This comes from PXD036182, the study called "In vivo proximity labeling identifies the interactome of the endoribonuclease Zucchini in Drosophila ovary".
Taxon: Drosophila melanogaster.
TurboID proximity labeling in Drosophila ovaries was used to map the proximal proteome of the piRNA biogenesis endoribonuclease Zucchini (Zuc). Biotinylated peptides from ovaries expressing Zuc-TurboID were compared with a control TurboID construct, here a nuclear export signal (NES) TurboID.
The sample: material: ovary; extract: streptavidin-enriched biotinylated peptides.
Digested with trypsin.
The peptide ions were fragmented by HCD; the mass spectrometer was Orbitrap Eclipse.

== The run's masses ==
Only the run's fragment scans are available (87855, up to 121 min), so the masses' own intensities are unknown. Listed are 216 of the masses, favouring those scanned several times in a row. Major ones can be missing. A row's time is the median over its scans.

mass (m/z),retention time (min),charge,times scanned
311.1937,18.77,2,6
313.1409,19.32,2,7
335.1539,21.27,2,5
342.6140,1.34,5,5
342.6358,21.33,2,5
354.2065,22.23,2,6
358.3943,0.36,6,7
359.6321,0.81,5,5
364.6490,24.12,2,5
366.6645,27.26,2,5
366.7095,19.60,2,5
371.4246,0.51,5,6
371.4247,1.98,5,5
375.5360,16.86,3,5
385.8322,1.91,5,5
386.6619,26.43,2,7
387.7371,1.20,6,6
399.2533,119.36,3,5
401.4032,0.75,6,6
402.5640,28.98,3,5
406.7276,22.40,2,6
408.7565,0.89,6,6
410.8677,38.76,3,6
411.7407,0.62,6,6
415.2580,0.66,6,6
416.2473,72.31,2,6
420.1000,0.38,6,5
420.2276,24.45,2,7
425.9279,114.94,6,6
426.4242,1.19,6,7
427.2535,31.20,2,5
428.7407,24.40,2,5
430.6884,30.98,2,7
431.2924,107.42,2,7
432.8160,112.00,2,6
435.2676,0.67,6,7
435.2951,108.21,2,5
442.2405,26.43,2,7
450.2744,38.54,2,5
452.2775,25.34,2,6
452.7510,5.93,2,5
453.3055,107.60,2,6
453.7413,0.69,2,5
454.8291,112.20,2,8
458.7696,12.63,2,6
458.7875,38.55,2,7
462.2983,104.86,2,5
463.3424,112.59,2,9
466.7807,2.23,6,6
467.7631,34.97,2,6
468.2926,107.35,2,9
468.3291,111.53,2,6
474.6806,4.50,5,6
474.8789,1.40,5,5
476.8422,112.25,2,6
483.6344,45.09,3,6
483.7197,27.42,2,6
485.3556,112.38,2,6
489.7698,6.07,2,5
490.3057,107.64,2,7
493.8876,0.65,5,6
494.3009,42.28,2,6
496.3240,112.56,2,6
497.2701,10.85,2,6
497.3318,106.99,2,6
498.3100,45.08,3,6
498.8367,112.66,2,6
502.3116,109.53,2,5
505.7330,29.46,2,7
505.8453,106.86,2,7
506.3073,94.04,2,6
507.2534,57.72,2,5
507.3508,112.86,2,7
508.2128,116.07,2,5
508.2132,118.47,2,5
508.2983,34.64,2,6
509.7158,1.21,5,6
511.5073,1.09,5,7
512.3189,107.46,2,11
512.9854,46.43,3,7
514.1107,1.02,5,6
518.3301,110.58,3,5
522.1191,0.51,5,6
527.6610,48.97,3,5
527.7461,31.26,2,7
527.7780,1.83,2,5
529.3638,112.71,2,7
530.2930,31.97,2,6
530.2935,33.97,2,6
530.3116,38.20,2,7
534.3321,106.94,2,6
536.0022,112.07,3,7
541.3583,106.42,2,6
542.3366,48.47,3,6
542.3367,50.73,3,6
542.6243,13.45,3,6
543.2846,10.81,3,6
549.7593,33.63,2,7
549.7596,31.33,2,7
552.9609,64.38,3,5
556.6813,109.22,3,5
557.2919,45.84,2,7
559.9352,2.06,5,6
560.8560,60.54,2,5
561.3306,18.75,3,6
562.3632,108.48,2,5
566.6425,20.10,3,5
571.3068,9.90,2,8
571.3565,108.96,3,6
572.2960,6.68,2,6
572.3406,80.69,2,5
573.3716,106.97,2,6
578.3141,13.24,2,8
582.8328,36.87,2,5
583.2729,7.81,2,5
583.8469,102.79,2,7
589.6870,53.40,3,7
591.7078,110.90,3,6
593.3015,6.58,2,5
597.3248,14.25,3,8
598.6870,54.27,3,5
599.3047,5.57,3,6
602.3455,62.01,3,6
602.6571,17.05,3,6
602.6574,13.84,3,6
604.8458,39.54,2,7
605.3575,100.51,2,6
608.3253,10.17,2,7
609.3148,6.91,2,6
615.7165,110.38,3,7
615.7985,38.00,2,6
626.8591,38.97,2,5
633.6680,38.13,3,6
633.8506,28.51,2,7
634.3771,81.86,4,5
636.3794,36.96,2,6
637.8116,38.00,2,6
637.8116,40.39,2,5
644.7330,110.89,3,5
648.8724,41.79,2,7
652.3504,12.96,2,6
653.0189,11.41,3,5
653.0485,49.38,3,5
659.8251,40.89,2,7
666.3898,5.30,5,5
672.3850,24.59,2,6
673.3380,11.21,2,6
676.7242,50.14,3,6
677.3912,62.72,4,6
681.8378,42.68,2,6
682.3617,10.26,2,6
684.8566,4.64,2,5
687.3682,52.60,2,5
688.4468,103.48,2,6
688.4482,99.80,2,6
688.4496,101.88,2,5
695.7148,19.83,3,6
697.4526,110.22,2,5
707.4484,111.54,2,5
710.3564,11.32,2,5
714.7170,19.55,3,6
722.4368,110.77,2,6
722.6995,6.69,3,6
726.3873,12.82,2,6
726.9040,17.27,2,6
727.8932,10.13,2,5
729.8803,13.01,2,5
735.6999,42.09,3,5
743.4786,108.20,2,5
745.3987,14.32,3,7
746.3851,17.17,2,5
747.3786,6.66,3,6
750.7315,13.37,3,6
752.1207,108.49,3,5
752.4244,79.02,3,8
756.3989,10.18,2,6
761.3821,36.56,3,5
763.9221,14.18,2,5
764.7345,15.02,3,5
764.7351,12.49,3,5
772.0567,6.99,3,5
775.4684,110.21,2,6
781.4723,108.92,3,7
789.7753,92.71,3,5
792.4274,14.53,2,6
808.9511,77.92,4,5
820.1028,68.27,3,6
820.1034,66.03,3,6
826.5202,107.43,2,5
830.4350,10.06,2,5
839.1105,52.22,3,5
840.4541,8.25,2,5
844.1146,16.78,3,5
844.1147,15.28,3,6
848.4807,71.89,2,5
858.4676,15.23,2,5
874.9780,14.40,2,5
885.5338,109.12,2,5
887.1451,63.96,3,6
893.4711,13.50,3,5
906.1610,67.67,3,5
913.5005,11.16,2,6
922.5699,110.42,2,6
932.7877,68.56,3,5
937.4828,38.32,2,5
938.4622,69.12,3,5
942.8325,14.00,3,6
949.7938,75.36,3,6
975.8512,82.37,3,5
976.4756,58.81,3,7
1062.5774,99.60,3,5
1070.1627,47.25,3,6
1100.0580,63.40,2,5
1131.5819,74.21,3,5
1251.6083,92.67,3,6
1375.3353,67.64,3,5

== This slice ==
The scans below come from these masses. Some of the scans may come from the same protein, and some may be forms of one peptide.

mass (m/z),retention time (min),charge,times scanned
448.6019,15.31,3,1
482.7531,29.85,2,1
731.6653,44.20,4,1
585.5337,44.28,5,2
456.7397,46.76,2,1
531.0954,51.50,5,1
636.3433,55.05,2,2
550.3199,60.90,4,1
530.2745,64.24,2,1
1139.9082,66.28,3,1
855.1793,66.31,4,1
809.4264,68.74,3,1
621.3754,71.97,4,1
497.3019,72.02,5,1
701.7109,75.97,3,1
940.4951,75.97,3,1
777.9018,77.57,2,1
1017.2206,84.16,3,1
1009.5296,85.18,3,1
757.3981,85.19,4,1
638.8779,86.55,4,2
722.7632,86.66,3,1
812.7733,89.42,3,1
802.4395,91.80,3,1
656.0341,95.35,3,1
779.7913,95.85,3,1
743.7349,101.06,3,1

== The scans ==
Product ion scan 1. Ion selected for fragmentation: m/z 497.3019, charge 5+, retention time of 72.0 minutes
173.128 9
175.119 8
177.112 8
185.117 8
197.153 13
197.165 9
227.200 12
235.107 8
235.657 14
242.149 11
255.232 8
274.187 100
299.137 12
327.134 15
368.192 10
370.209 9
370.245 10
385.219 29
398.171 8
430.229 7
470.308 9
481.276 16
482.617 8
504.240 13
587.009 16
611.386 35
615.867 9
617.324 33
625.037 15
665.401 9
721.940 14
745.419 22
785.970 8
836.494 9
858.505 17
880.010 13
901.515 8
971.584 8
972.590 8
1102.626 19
Peptide call: KQQILLSTQLVKMILKIDDVR
Conf.: very strong, 99%
Peak assignments:
y2	274.19
b5	611.39
y5	617.32
b3	385.22
y6	745.42
y9	1102.63
y7	858.51
b4-NH3	481.28
y15+++	587.01
y12++	721.94
y15++	880.01
y4	504.24
internal QI	242.15
b3-NH3	368.19
y14++	836.49
y11++	665.40
internal QQI	370.21
y10++	615.87
y8 isotope	972.59
y8	971.58
y1	175.12
y13++	785.97
internal LSTQ	430.23

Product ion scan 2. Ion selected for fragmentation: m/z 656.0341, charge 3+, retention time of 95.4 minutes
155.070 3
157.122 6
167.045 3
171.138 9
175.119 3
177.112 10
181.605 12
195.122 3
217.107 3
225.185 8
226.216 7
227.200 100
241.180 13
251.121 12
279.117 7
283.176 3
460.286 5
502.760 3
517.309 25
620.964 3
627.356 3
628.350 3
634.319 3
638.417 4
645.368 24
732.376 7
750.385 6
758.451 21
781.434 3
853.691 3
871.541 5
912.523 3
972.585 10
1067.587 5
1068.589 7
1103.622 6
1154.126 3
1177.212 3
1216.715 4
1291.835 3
Peptide call: MFLTTGVIMTLLQGSVVR
Conf.: very strong, 99%
Peak assignments:
y5	517.31
y6	645.37
y7	758.45
a2	251.12
y9	972.59
b2	279.12
b7-H2O	732.38
y10	1103.62
b7	750.39
y4	460.29
y8	871.54
y11	1216.72
y1	175.12
y6-H2O	627.36

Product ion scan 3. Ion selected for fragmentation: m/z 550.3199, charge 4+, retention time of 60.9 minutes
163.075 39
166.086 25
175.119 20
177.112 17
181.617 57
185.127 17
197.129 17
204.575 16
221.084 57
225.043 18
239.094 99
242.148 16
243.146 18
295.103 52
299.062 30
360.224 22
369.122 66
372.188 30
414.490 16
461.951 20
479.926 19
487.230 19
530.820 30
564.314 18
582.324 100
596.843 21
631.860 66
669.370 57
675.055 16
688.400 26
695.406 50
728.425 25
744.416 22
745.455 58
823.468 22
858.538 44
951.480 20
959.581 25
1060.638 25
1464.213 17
Peptide call: NKEPLIQIAMTTLGSKIVNK
Conf.: very strong, 99%
Peak assignments:
b5	582.32
y12++	631.86
y7	745.46
b6	695.41
y8	858.54
b3	372.19
y10++	530.82
y13++	688.40
y7-NH3	728.43
y9	959.58
y10	1060.64
y3	360.22
b7	823.47
b2	243.15
b5-H2O	564.31
internal IA	185.13
internal IQ	242.15

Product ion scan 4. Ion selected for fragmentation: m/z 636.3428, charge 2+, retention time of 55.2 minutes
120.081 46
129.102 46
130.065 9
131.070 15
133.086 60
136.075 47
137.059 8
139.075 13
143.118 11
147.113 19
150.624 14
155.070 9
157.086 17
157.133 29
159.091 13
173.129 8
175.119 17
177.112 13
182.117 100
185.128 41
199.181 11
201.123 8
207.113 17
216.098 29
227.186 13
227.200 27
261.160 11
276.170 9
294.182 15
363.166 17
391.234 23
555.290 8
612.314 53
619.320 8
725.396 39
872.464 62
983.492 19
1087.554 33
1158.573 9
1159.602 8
Peptide call: LASQFIGNFFK
Conf.: very strong, 99%
Peak assignments:
y7	872.46
y5	612.31
y1-H2O	129.10
immonium F	120.08
b2	185.13
y6	725.40
y9	1087.55
a2	157.13
y1	147.11
y8-NH3	983.49
internal SQF	363.17
y2	294.18
y2-H2O	276.17
y4	555.29

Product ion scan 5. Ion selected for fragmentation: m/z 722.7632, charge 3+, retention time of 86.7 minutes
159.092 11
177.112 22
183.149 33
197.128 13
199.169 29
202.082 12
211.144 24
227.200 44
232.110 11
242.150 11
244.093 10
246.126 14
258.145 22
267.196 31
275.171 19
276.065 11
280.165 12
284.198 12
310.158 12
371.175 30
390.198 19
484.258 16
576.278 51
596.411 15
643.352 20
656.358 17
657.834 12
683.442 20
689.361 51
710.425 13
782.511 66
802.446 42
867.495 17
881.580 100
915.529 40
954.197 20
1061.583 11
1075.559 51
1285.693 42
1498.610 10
Peptide call: KLQLLSVVPIC(+57.02)LIIWDQK
Conf.: very strong, 99%
Peak assignments:
b8	881.58
b7	782.51
y5	689.36
y8	1075.56
y4	576.28
y10	1285.69
y6	802.45
y7	915.53
internal PI-CO	183.15
internal PIC(+57.02)	371.18
internal PI	211.14
y2-NH3	258.15
b3-NH3++	177.11
y10++	643.35
b6	683.44
y3	390.20
y2	275.17
internal PIC(+57.02)L	484.26
b5	596.41
internal PIC(+57.02)LII	710.43
internal VP	197.13
internal LQ	242.15
immonium W	159.09
internal DQ	244.09

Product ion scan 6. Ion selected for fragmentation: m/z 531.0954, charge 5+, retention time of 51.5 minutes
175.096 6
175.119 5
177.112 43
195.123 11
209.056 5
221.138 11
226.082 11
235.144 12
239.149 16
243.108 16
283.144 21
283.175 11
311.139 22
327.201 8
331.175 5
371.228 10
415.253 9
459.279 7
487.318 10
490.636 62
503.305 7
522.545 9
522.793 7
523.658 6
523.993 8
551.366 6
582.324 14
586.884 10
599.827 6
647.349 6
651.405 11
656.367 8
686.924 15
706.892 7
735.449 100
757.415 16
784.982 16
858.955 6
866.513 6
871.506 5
Peptide call: NKEPLIQIAMTTLGSKIVNKC(+57.02)HR
Conf.: strong, 90%
Peak assignments:
y13++	757.42
b5	582.32
y11++	656.37
y12++	706.89
y10++	599.83
y1	175.12

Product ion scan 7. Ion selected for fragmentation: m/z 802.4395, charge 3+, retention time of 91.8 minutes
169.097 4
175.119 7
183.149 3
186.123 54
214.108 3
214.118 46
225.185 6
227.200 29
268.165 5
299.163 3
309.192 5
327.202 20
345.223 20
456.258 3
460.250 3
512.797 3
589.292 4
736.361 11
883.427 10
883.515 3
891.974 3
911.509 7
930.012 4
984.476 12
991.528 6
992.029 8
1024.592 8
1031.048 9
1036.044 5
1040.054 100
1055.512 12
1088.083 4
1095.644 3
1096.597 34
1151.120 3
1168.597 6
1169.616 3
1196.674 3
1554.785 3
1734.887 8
Peptide call: NVLPTVARLC(+57.02)LIATFFEDGLR
Conf.: very strong, 99%
Peak assignments:
y18++	1040.05
a2	186.12
b2	214.12
y19++	1096.60
b3	327.20
y3	345.22
y9	1055.51
y8	984.48
y6	736.36
y7	883.43
b18++	1031.05
y17++ isotope	992.03
y1	175.12
y17++	991.53
y10	1168.60
b3-H2O	309.19
y5	589.29
y19-NH3++	1088.08
y4	460.25
y13	1554.79

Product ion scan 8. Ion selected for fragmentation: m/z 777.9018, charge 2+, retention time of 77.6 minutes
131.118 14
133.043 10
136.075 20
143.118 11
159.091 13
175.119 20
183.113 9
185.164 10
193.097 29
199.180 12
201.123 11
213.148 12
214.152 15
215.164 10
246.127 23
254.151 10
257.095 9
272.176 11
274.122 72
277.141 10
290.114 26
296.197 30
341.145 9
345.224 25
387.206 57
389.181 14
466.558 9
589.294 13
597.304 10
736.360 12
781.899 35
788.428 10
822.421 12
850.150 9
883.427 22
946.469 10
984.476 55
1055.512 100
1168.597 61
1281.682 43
Relative to scan 7, the neutral mass is about 850.51 Da lighter. Recurring here: scan 7's y1, y3, y5, y6, y7, y8, y9 and y10.
Peptide call: LC(+57.02)LIATFFEDGLR
Conf.: very strong, 99%
Peak assignments:
y9	1055.51
b2	274.12
y10	1168.60
b3	387.21
y8	984.48
y11	1281.68
y3	345.22
a2	246.13
y7	883.43
y1	175.12
y5	589.29
y6	736.36
immonium C(cam)	133.04

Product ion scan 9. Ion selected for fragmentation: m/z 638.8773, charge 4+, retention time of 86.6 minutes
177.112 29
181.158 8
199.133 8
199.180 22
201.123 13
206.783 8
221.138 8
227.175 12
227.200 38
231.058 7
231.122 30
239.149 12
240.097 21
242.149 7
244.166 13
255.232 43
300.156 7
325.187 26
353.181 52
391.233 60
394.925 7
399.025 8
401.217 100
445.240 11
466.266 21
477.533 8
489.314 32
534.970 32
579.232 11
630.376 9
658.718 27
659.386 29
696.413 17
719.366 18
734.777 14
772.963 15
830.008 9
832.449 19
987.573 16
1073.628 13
Peptide call: (-17.03)-QQILLSTQLVKMILKIDDVRSK
Conf.: strong, 90%
Peak assignments:
b3	353.18
y4	489.31
y11++	659.39
y17+++	658.72
a3	325.19
b2	240.10
b4	466.27
y7	832.45
y6	719.37
y18+++	696.41
y17++	987.57
y13++	772.96
y9	1073.63

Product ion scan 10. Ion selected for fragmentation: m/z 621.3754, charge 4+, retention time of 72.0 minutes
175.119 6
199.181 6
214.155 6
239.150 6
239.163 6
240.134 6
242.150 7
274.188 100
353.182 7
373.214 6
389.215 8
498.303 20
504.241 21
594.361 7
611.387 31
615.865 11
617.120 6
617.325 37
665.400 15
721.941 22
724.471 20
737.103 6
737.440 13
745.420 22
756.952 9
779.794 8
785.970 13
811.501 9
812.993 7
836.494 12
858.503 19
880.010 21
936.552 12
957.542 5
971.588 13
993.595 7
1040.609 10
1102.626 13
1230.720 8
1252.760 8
The same neutral mass as scan 1, in a different charge state and at about the same time. The peaks in common include that scan's y8, y9, y10++, y11++, y12++, y13++, y14++ and y15++.
Peptide call: KQQILLSTQLVKMILKIDDVR
Conf.: very strong, 99%
Peak assignments:
y2	274.19
y5	617.33
b5	611.39
y6	745.42
y12++	721.94
y15++	880.01
y4	504.24
b4	498.30
b6	724.47
y7	858.50
y11++	665.40
b19+++ isotope	737.44
y9	1102.63
y13++	785.97
y8	971.59
y14++	836.49
y16++	936.55
y10++	615.87
b9	1040.61
b7	811.50
y10	1230.72
b11	1252.76
y3	389.22
b14++	812.99
internal QI	242.15
b5-NH3	594.36
parent-NH3++++	617.12
b19+++	737.10
internal QI-CO	214.16
y1	175.12
y6++	373.21
b2-NH3	240.13
b2-H2O	239.15

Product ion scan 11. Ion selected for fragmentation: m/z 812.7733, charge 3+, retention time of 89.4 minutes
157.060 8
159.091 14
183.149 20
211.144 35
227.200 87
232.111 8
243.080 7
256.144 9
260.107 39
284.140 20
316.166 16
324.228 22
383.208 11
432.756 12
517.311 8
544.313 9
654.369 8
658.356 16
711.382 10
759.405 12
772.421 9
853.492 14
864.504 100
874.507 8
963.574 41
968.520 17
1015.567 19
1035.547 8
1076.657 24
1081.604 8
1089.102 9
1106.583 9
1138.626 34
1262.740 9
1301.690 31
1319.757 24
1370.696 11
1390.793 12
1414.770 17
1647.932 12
Peptide call: VC(+57.02)FPWVGSLAGWIVPIHTLQR
Conf.: very strong, 99%
Peak assignments:
y7	864.50
y8	963.57
b2	260.11
internal PI	211.14
y11	1319.76
y9	1076.66
internal PW	284.14
internal PI-CO	183.15
y18++	1015.57
immonium W	159.09
y15	1647.93
y12	1390.79
y7++	432.76
internal PWV	383.21
y19++	1089.10
internal PW-CO	256.14
y10	1262.74
a2	232.11
y4	517.31
y5	654.37

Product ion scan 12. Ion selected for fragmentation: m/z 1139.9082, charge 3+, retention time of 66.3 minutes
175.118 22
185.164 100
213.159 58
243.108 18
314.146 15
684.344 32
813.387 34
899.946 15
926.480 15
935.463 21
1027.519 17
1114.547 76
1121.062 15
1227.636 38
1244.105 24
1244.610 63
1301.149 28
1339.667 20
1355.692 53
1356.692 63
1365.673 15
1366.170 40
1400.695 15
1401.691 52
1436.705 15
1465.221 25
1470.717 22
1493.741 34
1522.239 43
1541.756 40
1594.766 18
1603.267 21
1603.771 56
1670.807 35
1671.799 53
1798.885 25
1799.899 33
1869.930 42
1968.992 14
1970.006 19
Peptide call: IVYGGGAAEISC(+57.02)SLAVAKEADQLSTLEQYAFR
Conf.: very strong, 99%
Peak assignments:
a2	185.16
y9	1114.55
y22++ isotope	1244.61
y11 isotope	1356.69
b2	213.16
y30++ isotope	1603.77
y14 isotope	1671.80
y11	1355.69
y16	1869.93
y13	1541.76
y10	1227.64
y14	1670.81
y6	813.39
y15 isotope	1799.90
y5	684.34
y15	1798.89
y22++	1244.11
y12	1470.72
y1	175.12
y30++	1603.27
y16++	935.46
y17 isotope	1970.01
y30-NH3++	1594.77
internal GGGA	243.11
y8	1027.52
y15++	899.95
y7	926.48
y25++	1400.70
y17	1968.99

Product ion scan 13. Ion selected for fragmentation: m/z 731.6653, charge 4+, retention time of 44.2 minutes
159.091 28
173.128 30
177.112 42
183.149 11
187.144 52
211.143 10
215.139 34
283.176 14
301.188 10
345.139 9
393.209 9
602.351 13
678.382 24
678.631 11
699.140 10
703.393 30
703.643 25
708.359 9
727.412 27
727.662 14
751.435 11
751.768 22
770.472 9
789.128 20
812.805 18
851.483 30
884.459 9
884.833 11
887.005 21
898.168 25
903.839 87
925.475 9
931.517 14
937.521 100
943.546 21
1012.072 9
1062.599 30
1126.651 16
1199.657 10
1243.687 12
Peptide call: ITGTDAIKTHIMAARQIASTLKTSLGPK
Conf.: strong, 90%
Peak assignments:
y27+++	937.52
y26+++	903.84
a2	187.14
b2	215.14
y20++	1062.60
y27++++	703.39
parent-NH3++++	727.41
y27++++ isotope	703.64
y21+++ isotope	751.77
y18++	943.55
y17++	887.01
y22+++	789.13
y23+++	812.81
y21++	1126.65
y3-H2O	283.18
parent-NH3++++ isotope	727.66
y6	602.35
y21+++	751.44
y25+++	884.83
y3	301.19
y19++	1012.07
internal GTDA	345.14

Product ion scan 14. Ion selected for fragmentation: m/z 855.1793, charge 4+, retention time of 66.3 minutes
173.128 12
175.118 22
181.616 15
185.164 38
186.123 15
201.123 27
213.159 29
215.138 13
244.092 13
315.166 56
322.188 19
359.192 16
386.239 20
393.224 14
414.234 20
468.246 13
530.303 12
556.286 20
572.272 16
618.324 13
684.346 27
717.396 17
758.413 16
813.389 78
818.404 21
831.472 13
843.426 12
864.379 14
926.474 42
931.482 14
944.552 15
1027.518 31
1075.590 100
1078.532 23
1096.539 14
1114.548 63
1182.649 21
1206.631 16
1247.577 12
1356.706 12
Same neutral mass as scan 12, at another charge and at about the same time. Shared peaks include scan 12's b2, y1, y5, y6, y7, y8 and y9.
Peptide call: IVYGGGAAEISC(+57.02)SLAVAKEADQLSTLEQYAFR
Conf.: strong, 90%
Peak assignments:
y6	813.39
y9	1114.55
y7	926.47
a2	185.16
y8	1027.52
b2	213.16
internal IS	201.12
y5	684.35
y1	175.12
b9	818.40
y4	556.29
y2	322.19
y3	393.22
y9-H2O	1096.54
b10	931.48
internal DQ	244.09
internal TL	215.14
b7	618.32
b13-H2O	1247.58
internal IS-CO	173.13

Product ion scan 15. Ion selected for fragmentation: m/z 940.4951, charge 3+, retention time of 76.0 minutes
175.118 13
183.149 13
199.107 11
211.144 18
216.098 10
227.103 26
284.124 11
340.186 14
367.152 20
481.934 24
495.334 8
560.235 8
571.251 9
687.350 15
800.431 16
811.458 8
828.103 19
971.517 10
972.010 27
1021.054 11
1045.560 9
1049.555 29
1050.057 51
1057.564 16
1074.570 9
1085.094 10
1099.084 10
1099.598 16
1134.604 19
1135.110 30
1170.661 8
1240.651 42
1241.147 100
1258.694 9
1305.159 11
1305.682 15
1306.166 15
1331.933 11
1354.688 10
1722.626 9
Peptide call: IPEPDAVGVTIVLLTC(+57.02)SYRGQEFVR
Conf.: strong, 90%
Peak assignments:
y22++ isotope	1241.15
y18++ isotope	1050.06
y22++	1240.65
y20++ isotope	1135.11
y18++	1049.56
y20++	1134.60
b2	211.14
b3	340.19
y1	175.12
a2	183.15
y23++	1305.16
internal PDA	284.12
y17++	1021.05
y19++	1099.08
y16++	971.52
b11-H2O	1074.57

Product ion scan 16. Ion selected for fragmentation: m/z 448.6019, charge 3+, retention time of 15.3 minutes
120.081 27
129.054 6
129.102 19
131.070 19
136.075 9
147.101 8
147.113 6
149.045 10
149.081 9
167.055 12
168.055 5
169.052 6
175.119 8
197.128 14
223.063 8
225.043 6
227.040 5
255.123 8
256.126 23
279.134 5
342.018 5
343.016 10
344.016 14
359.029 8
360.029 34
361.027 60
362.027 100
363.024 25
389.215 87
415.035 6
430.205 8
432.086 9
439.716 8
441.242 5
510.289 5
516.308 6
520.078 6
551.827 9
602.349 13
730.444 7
Peptide call: QIASTLKTSLGPK
Conf.: strong, 90%
Peak assignments:
y1-H2O	129.10
y6	602.35
y11++	551.83
y7	730.44
y10++	516.31
y1	147.11

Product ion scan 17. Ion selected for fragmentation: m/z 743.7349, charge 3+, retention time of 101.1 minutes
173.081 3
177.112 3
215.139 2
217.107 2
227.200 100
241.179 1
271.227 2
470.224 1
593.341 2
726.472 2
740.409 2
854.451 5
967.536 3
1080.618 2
Peptide call: EISSALSYGLQLLNFSAIFR
Conf.: strong, 90%
Peak assignments:
y7	854.45
y8	967.54
y5	593.34
y6	740.41
y9	1080.62
a2	215.14
b5-H2O	470.22

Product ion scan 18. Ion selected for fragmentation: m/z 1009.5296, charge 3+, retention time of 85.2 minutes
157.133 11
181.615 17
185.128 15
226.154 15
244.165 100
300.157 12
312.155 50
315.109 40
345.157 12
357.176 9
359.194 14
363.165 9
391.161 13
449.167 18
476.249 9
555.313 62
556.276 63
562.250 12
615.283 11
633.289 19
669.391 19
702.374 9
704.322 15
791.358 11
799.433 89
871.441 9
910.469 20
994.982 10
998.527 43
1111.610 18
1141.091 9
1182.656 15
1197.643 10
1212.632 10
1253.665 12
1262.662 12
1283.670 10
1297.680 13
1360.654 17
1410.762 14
Peptide call: IADGFELAAQC(+57.02)AIKQLDAIAQPFPVDPK
Conf.: very strong, 99%
Peak assignments:
y2	244.17
y7	799.43
internal PFPVD	556.28
y5	555.31
internal PVD	312.16
y9	998.53
y8-NH3	910.47
b6	633.29
y10	1111.61
internal DGFE	449.17
b13	1360.65
b2	185.13
y11	1182.66
y2-H2O	226.15
y3	359.19
y13	1410.76
y12	1297.68
internal ADGF	391.16
internal C(+57.02)AI	345.16
y23-NH3++	1253.67
b3	300.16
a2	157.13
b6-H2O	615.28
y22++	1197.64
y21++	1141.09
b4	357.18
y6	702.37

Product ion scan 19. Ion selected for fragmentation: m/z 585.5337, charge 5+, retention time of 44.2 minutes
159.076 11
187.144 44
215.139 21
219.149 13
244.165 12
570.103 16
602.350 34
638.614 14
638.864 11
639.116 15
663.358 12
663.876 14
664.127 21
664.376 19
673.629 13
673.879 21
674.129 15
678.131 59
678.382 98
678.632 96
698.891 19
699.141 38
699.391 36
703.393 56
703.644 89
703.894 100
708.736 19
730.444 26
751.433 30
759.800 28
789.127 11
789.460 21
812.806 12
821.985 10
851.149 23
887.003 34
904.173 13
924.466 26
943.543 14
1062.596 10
The same neutral mass as scan 13, at another charge and at about the same time. Recurring here: that scan's b2, y6, y17++, y18++, y20++, y21+++, y22+++ and y23+++.
Peptide call: ITGTDAIKTHIMAARQIASTLKTSLGPK
Conf.: strong, 90%
Peak assignments:
a2	187.14
y6	602.35
y17++	887.00
y21+++	751.43
y7	730.44
y24+++	851.15
b2	215.14
y22+++ isotope	789.46
y20+++	708.74
y18++	943.54
y23+++	812.81
y2	244.17
y22+++	789.13
y20++	1062.60

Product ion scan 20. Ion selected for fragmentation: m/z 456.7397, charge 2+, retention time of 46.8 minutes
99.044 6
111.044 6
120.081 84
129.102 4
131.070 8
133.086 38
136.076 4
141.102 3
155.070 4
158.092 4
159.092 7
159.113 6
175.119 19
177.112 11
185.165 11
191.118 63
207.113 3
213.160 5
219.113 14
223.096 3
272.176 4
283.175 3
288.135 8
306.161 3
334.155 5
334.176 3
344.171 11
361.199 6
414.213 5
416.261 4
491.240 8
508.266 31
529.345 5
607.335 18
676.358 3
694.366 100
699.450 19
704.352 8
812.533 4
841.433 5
Peptide call: AFSVFWR
Conf.: very strong, 99%
Peak assignments:
y5	694.37
immonium F	120.08
a2	191.12
y3	508.27
y1	175.12
y4	607.34
b2	219.11
y2-NH3	344.17
b3-H2O	288.14
y3-NH3	491.24
immonium W	159.09
y2	361.20
y6	841.43
internal FW	334.16
y1-NH3	158.09
internal FW-CO	306.16
internal FSV	334.18
y5-H2O	676.36

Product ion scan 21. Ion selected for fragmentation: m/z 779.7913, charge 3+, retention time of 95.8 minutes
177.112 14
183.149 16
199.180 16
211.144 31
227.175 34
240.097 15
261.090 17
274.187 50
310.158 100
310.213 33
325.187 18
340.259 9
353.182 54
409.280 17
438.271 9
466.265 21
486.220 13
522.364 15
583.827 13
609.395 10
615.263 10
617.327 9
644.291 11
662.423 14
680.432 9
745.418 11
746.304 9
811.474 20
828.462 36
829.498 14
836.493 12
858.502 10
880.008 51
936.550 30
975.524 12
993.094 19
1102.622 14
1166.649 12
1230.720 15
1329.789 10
Against scan 9, the neutral mass is about 215.13 Da lighter. Shared peaks include that scan's b2, b3 and b4. Shifted by that mass, divided by the ion's charge: scan 9's y4 to 274.19 (y2 here), y7 to 617.33 (y5 here), y9 to 858.50 (y7 here), y17++ to 880.01 (y15++ here).
Peptide call: (-17.03)-QQILLSTQLVKMILKIDDVR
Conf.: very strong, 99%
Peak assignments:
b3	353.18
y15++	880.01
y2	274.19
internal IL	227.18
y16++	936.55
b4	466.27
y17++	993.09
a3	325.19
internal IL-CO	199.18
y10	1230.72
b2	240.10
y9	1102.62
y14++	836.49
y6	745.42
y7	858.50
y11	1329.79
y5	617.33
a4	438.27
internal ILL	340.26

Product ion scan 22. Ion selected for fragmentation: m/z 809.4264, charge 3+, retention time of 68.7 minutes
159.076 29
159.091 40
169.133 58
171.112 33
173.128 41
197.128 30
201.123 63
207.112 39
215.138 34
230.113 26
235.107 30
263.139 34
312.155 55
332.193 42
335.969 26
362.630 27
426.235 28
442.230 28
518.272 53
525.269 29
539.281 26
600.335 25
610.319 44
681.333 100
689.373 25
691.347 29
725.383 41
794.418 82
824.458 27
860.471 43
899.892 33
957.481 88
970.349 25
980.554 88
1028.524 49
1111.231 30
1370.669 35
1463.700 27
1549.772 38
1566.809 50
Peptide call: SALSTTSIVPVDLNAYLYWNAK
Conf.: strong, 90%
Peak assignments:
y5	681.33
y7	957.48
y6	794.42
y2-NH3	201.12
internal VP-CO	169.13
internal PVD	312.16
y4	518.27
y8	1028.52
internal PVDLNA	610.32
b9	860.47
y3	332.19
immonium W	159.09
internal AY-CO	207.11
y13-NH3	1549.77
y11	1370.67
internal AY	235.11
internal VP	197.13
b2	159.08
b5-H2O	442.23
internal PVDLN	539.28

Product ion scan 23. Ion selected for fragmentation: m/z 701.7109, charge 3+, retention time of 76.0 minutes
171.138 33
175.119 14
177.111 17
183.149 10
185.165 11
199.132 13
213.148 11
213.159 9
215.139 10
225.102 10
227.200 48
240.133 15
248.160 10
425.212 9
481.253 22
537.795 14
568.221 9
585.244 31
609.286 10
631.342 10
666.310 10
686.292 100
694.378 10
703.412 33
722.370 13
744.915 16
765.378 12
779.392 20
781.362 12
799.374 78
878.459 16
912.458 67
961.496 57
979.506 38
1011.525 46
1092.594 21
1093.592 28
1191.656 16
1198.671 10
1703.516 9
Peptide call: IPEPDAVGVTIVLLTC(+57.02)SYR
Conf.: very strong, 99%
Peak assignments:
y5	686.29
y6	799.37
y7	912.46
b10-H2O	961.50
y8	1011.53
b10	979.51
y4	585.24
b11 isotope	1093.59
b11	1092.59
b8	779.39
b9	878.46
b12	1191.66
y1	175.12
b7	722.37
y6-H2O	781.36
internal IV-CO	185.17
internal TI	215.14
a2	183.15
a7	694.38
internal PEPDAV	609.29
y4-NH3	568.22
internal IV	213.16
y3	425.21

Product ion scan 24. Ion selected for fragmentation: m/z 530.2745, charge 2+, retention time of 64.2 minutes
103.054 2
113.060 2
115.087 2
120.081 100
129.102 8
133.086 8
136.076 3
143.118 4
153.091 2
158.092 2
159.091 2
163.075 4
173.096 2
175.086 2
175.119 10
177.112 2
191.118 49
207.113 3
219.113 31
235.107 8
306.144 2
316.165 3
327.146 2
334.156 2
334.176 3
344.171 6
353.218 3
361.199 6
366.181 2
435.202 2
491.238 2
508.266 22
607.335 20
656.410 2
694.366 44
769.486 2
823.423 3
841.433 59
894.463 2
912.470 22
Compared with scan 20, the neutral mass is about 147.07 Da heavier. Recurring here: scan 20's y1, y2, y3, y4, y5 and y6. Shifted by that mass: scan 20's b2 to 366.18 (b3 here).
Peptide call: FAFSVFWR
Conf.: very strong, 99%
Peak assignments:
immonium F	120.08
y6	841.43
a2	191.12
y5	694.37
b2	219.11
y7	912.47
y3	508.27
y4	607.34
y1	175.12
internal FS	235.11
y2	361.20
y2-NH3	344.17
internal FSV-H2O	316.17
y6-H2O	823.42
internal FS-CO	207.11
internal FSV	334.18
y3-NH3	491.24
b3	366.18
immonium W	159.09
y1-NH3	158.09
b4-H2O	435.20
internal FW	334.16
internal AFS	306.14
y7-H2O	894.46

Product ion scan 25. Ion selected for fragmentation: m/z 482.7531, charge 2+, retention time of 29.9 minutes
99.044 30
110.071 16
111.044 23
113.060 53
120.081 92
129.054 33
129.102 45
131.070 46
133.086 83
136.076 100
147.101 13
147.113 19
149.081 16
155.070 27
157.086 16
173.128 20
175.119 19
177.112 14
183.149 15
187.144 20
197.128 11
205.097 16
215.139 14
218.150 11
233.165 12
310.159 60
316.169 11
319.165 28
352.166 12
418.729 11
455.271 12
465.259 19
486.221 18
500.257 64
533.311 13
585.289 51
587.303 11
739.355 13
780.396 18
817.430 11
Peptide call: FGFIPNGGR
Conf.: very strong, 99%
Peak assignments:
immonium F	120.08
y5	500.26
y1	175.12
b2	205.10
b3	352.17
y8	817.43

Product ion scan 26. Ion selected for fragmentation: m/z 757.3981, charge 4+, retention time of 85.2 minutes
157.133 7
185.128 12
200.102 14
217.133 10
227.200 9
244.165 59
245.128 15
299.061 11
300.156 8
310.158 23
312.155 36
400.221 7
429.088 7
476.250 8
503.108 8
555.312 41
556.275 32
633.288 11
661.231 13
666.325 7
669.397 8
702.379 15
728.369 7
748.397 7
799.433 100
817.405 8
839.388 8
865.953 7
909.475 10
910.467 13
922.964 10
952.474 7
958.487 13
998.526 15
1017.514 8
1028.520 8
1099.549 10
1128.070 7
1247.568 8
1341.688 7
The same neutral mass as scan 18, in a different charge state and at about the same time. The peaks in common include scan 18's b2, b3, b6, y2, y5, y6, y7 and y9.
Peptide call: IADGFELAAQC(+57.02)AIKQLDAIAQPFPVDPK
Conf.: strong, 90%
Peak assignments:
y7	799.43
y2	244.17
y5	555.31
internal PVD	312.16
internal PFPVD	556.28
y9	998.53
internal PF	245.13
y6	702.38
internal AQ	200.10
y8-NH3	910.47
b18++	958.49
b2	185.13
b6	633.29
b17++	922.96
internal PF-CO	217.13
y8-H2O	909.48
b3	300.16
b8	817.41
b12	1247.57
a2	157.13
y7++	400.22

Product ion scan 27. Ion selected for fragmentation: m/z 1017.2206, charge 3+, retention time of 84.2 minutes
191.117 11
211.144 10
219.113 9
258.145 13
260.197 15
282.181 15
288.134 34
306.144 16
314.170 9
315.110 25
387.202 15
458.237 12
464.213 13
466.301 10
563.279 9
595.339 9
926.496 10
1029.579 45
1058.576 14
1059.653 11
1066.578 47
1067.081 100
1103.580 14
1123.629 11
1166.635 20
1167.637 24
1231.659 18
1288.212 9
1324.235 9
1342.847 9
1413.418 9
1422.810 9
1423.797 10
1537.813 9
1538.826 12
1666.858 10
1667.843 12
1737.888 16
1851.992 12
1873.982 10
Peptide call: AFSVALESIPLALAENSGLHPIETLSELK
Conf.: strong, 90%
Peak assignments:
y20++ isotope	1067.08
y20++	1066.58
y9	1029.58
b3-H2O	288.13
y10 isotope	1167.64
y10	1166.64
y16	1737.89
b3	306.14
y2	260.20
internal PLA	282.18
b4-H2O	387.20
internal SVA	258.15
y14 isotope	1538.83
b5-H2O	458.24
a2	191.12
y15	1666.86
internal PLALA	466.30
y14	1537.81
internal PLALAE	595.34
b2	219.11
internal ALE	314.17

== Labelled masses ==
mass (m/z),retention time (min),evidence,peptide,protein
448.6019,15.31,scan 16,QIASTLKTSLGPK,CCT5
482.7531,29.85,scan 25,FGFIPNGGR,Treh
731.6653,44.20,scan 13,ITGTDAIKTHIMAARQIASTLKTSLGPK,CCT5
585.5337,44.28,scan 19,ITGTDAIKTHIMAARQIASTLKTSLGPK,CCT5
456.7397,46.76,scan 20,AFSVFWR,RE03681p (Q6AWL1)
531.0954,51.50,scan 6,NKEPLIQIAMTTLGSKIVNKC(+57.02)HR,CCT5
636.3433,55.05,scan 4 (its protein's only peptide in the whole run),LASQFIGNFFK,cass (rests on one peptide)
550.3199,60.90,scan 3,NKEPLIQIAMTTLGSKIVNK,CCT5
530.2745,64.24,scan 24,FAFSVFWR,RE03681p (Q6AWL1)
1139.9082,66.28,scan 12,IVYGGGAAEISC(+57.02)SLAVAKEADQLSTLEQYAFR,CCT5
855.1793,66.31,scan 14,IVYGGGAAEISC(+57.02)SLAVAKEADQLSTLEQYAFR,CCT5
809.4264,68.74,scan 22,SALSTTSIVPVDLNAYLYWNAK,Treh
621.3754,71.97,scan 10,KQQILLSTQLVKMILKIDDVR,CCT5
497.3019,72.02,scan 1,KQQILLSTQLVKMILKIDDVR,CCT5
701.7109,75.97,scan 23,IPEPDAVGVTIVLLTC(+57.02)SYR,asf1
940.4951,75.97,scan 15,IPEPDAVGVTIVLLTC(+57.02)SYRGQEFVR,asf1
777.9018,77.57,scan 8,LC(+57.02)LIATFFEDGLR,Surf4
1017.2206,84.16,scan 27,AFSVALESIPLALAENSGLHPIETLSELK,CCT5
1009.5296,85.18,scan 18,IADGFELAAQC(+57.02)AIKQLDAIAQPFPVDPK,CCT5
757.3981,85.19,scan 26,IADGFELAAQC(+57.02)AIKQLDAIAQPFPVDPK,CCT5
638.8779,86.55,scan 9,(-17.03)-QQILLSTQLVKMILKIDDVRSK,CCT5
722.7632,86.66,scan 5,KLQLLSVVPIC(+57.02)LIIWDQK,RE03681p (Q6AWL1)
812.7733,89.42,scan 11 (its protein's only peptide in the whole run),VC(+57.02)FPWVGSLAGWIVPIHTLQR,Tsf2 (rests on one peptide)
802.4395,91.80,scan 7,NVLPTVARLC(+57.02)LIATFFEDGLR,Surf4
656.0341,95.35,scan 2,MFLTTGVIMTLLQGSVVR,rtet
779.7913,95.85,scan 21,(-17.03)-QQILLSTQLVKMILKIDDVR,CCT5
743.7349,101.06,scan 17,EISSALSYGLQLLNFSAIFR,rtet

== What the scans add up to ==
- Scans 1, 3, 6, 9, 10, 12, 13, 14, 16, 18, 19, 21, 26 and 27: 10 peptides of T-complex protein 1 subunit epsilon (CCT5, Q7KKI0). These scans cover residues 29-56, 134-184, 419-479 and 515-537 of its 542 residues.
- Scans 2 and 17: 2 peptides of BcDNA.LD28419 (rtet, Q9V395). These scans cover residues 268-287 and 341-358 of its 477 residues.
- Scans 5, 20 and 24: 3 peptides of RE03681p (Q6AWL1). These scans cover residues 650-657 and 1016-1033 of its 1044 residues.
- Scans 7 and 8: 2 peptides of Surfeit locus protein 4 homolog (Surf4, O18405). These scans cover residues 24-44 of its 270 residues.
- Scans 15 and 23: 2 peptides of Histone chaperone asf1 (asf1, Q9V464). These scans cover residues 84-108 of its 218 residues.
- Scans 22 and 25: 2 peptides of Trehalase (Treh, Q9W2M2). These scans cover residues 232-240 and 361-382 of its 596 residues.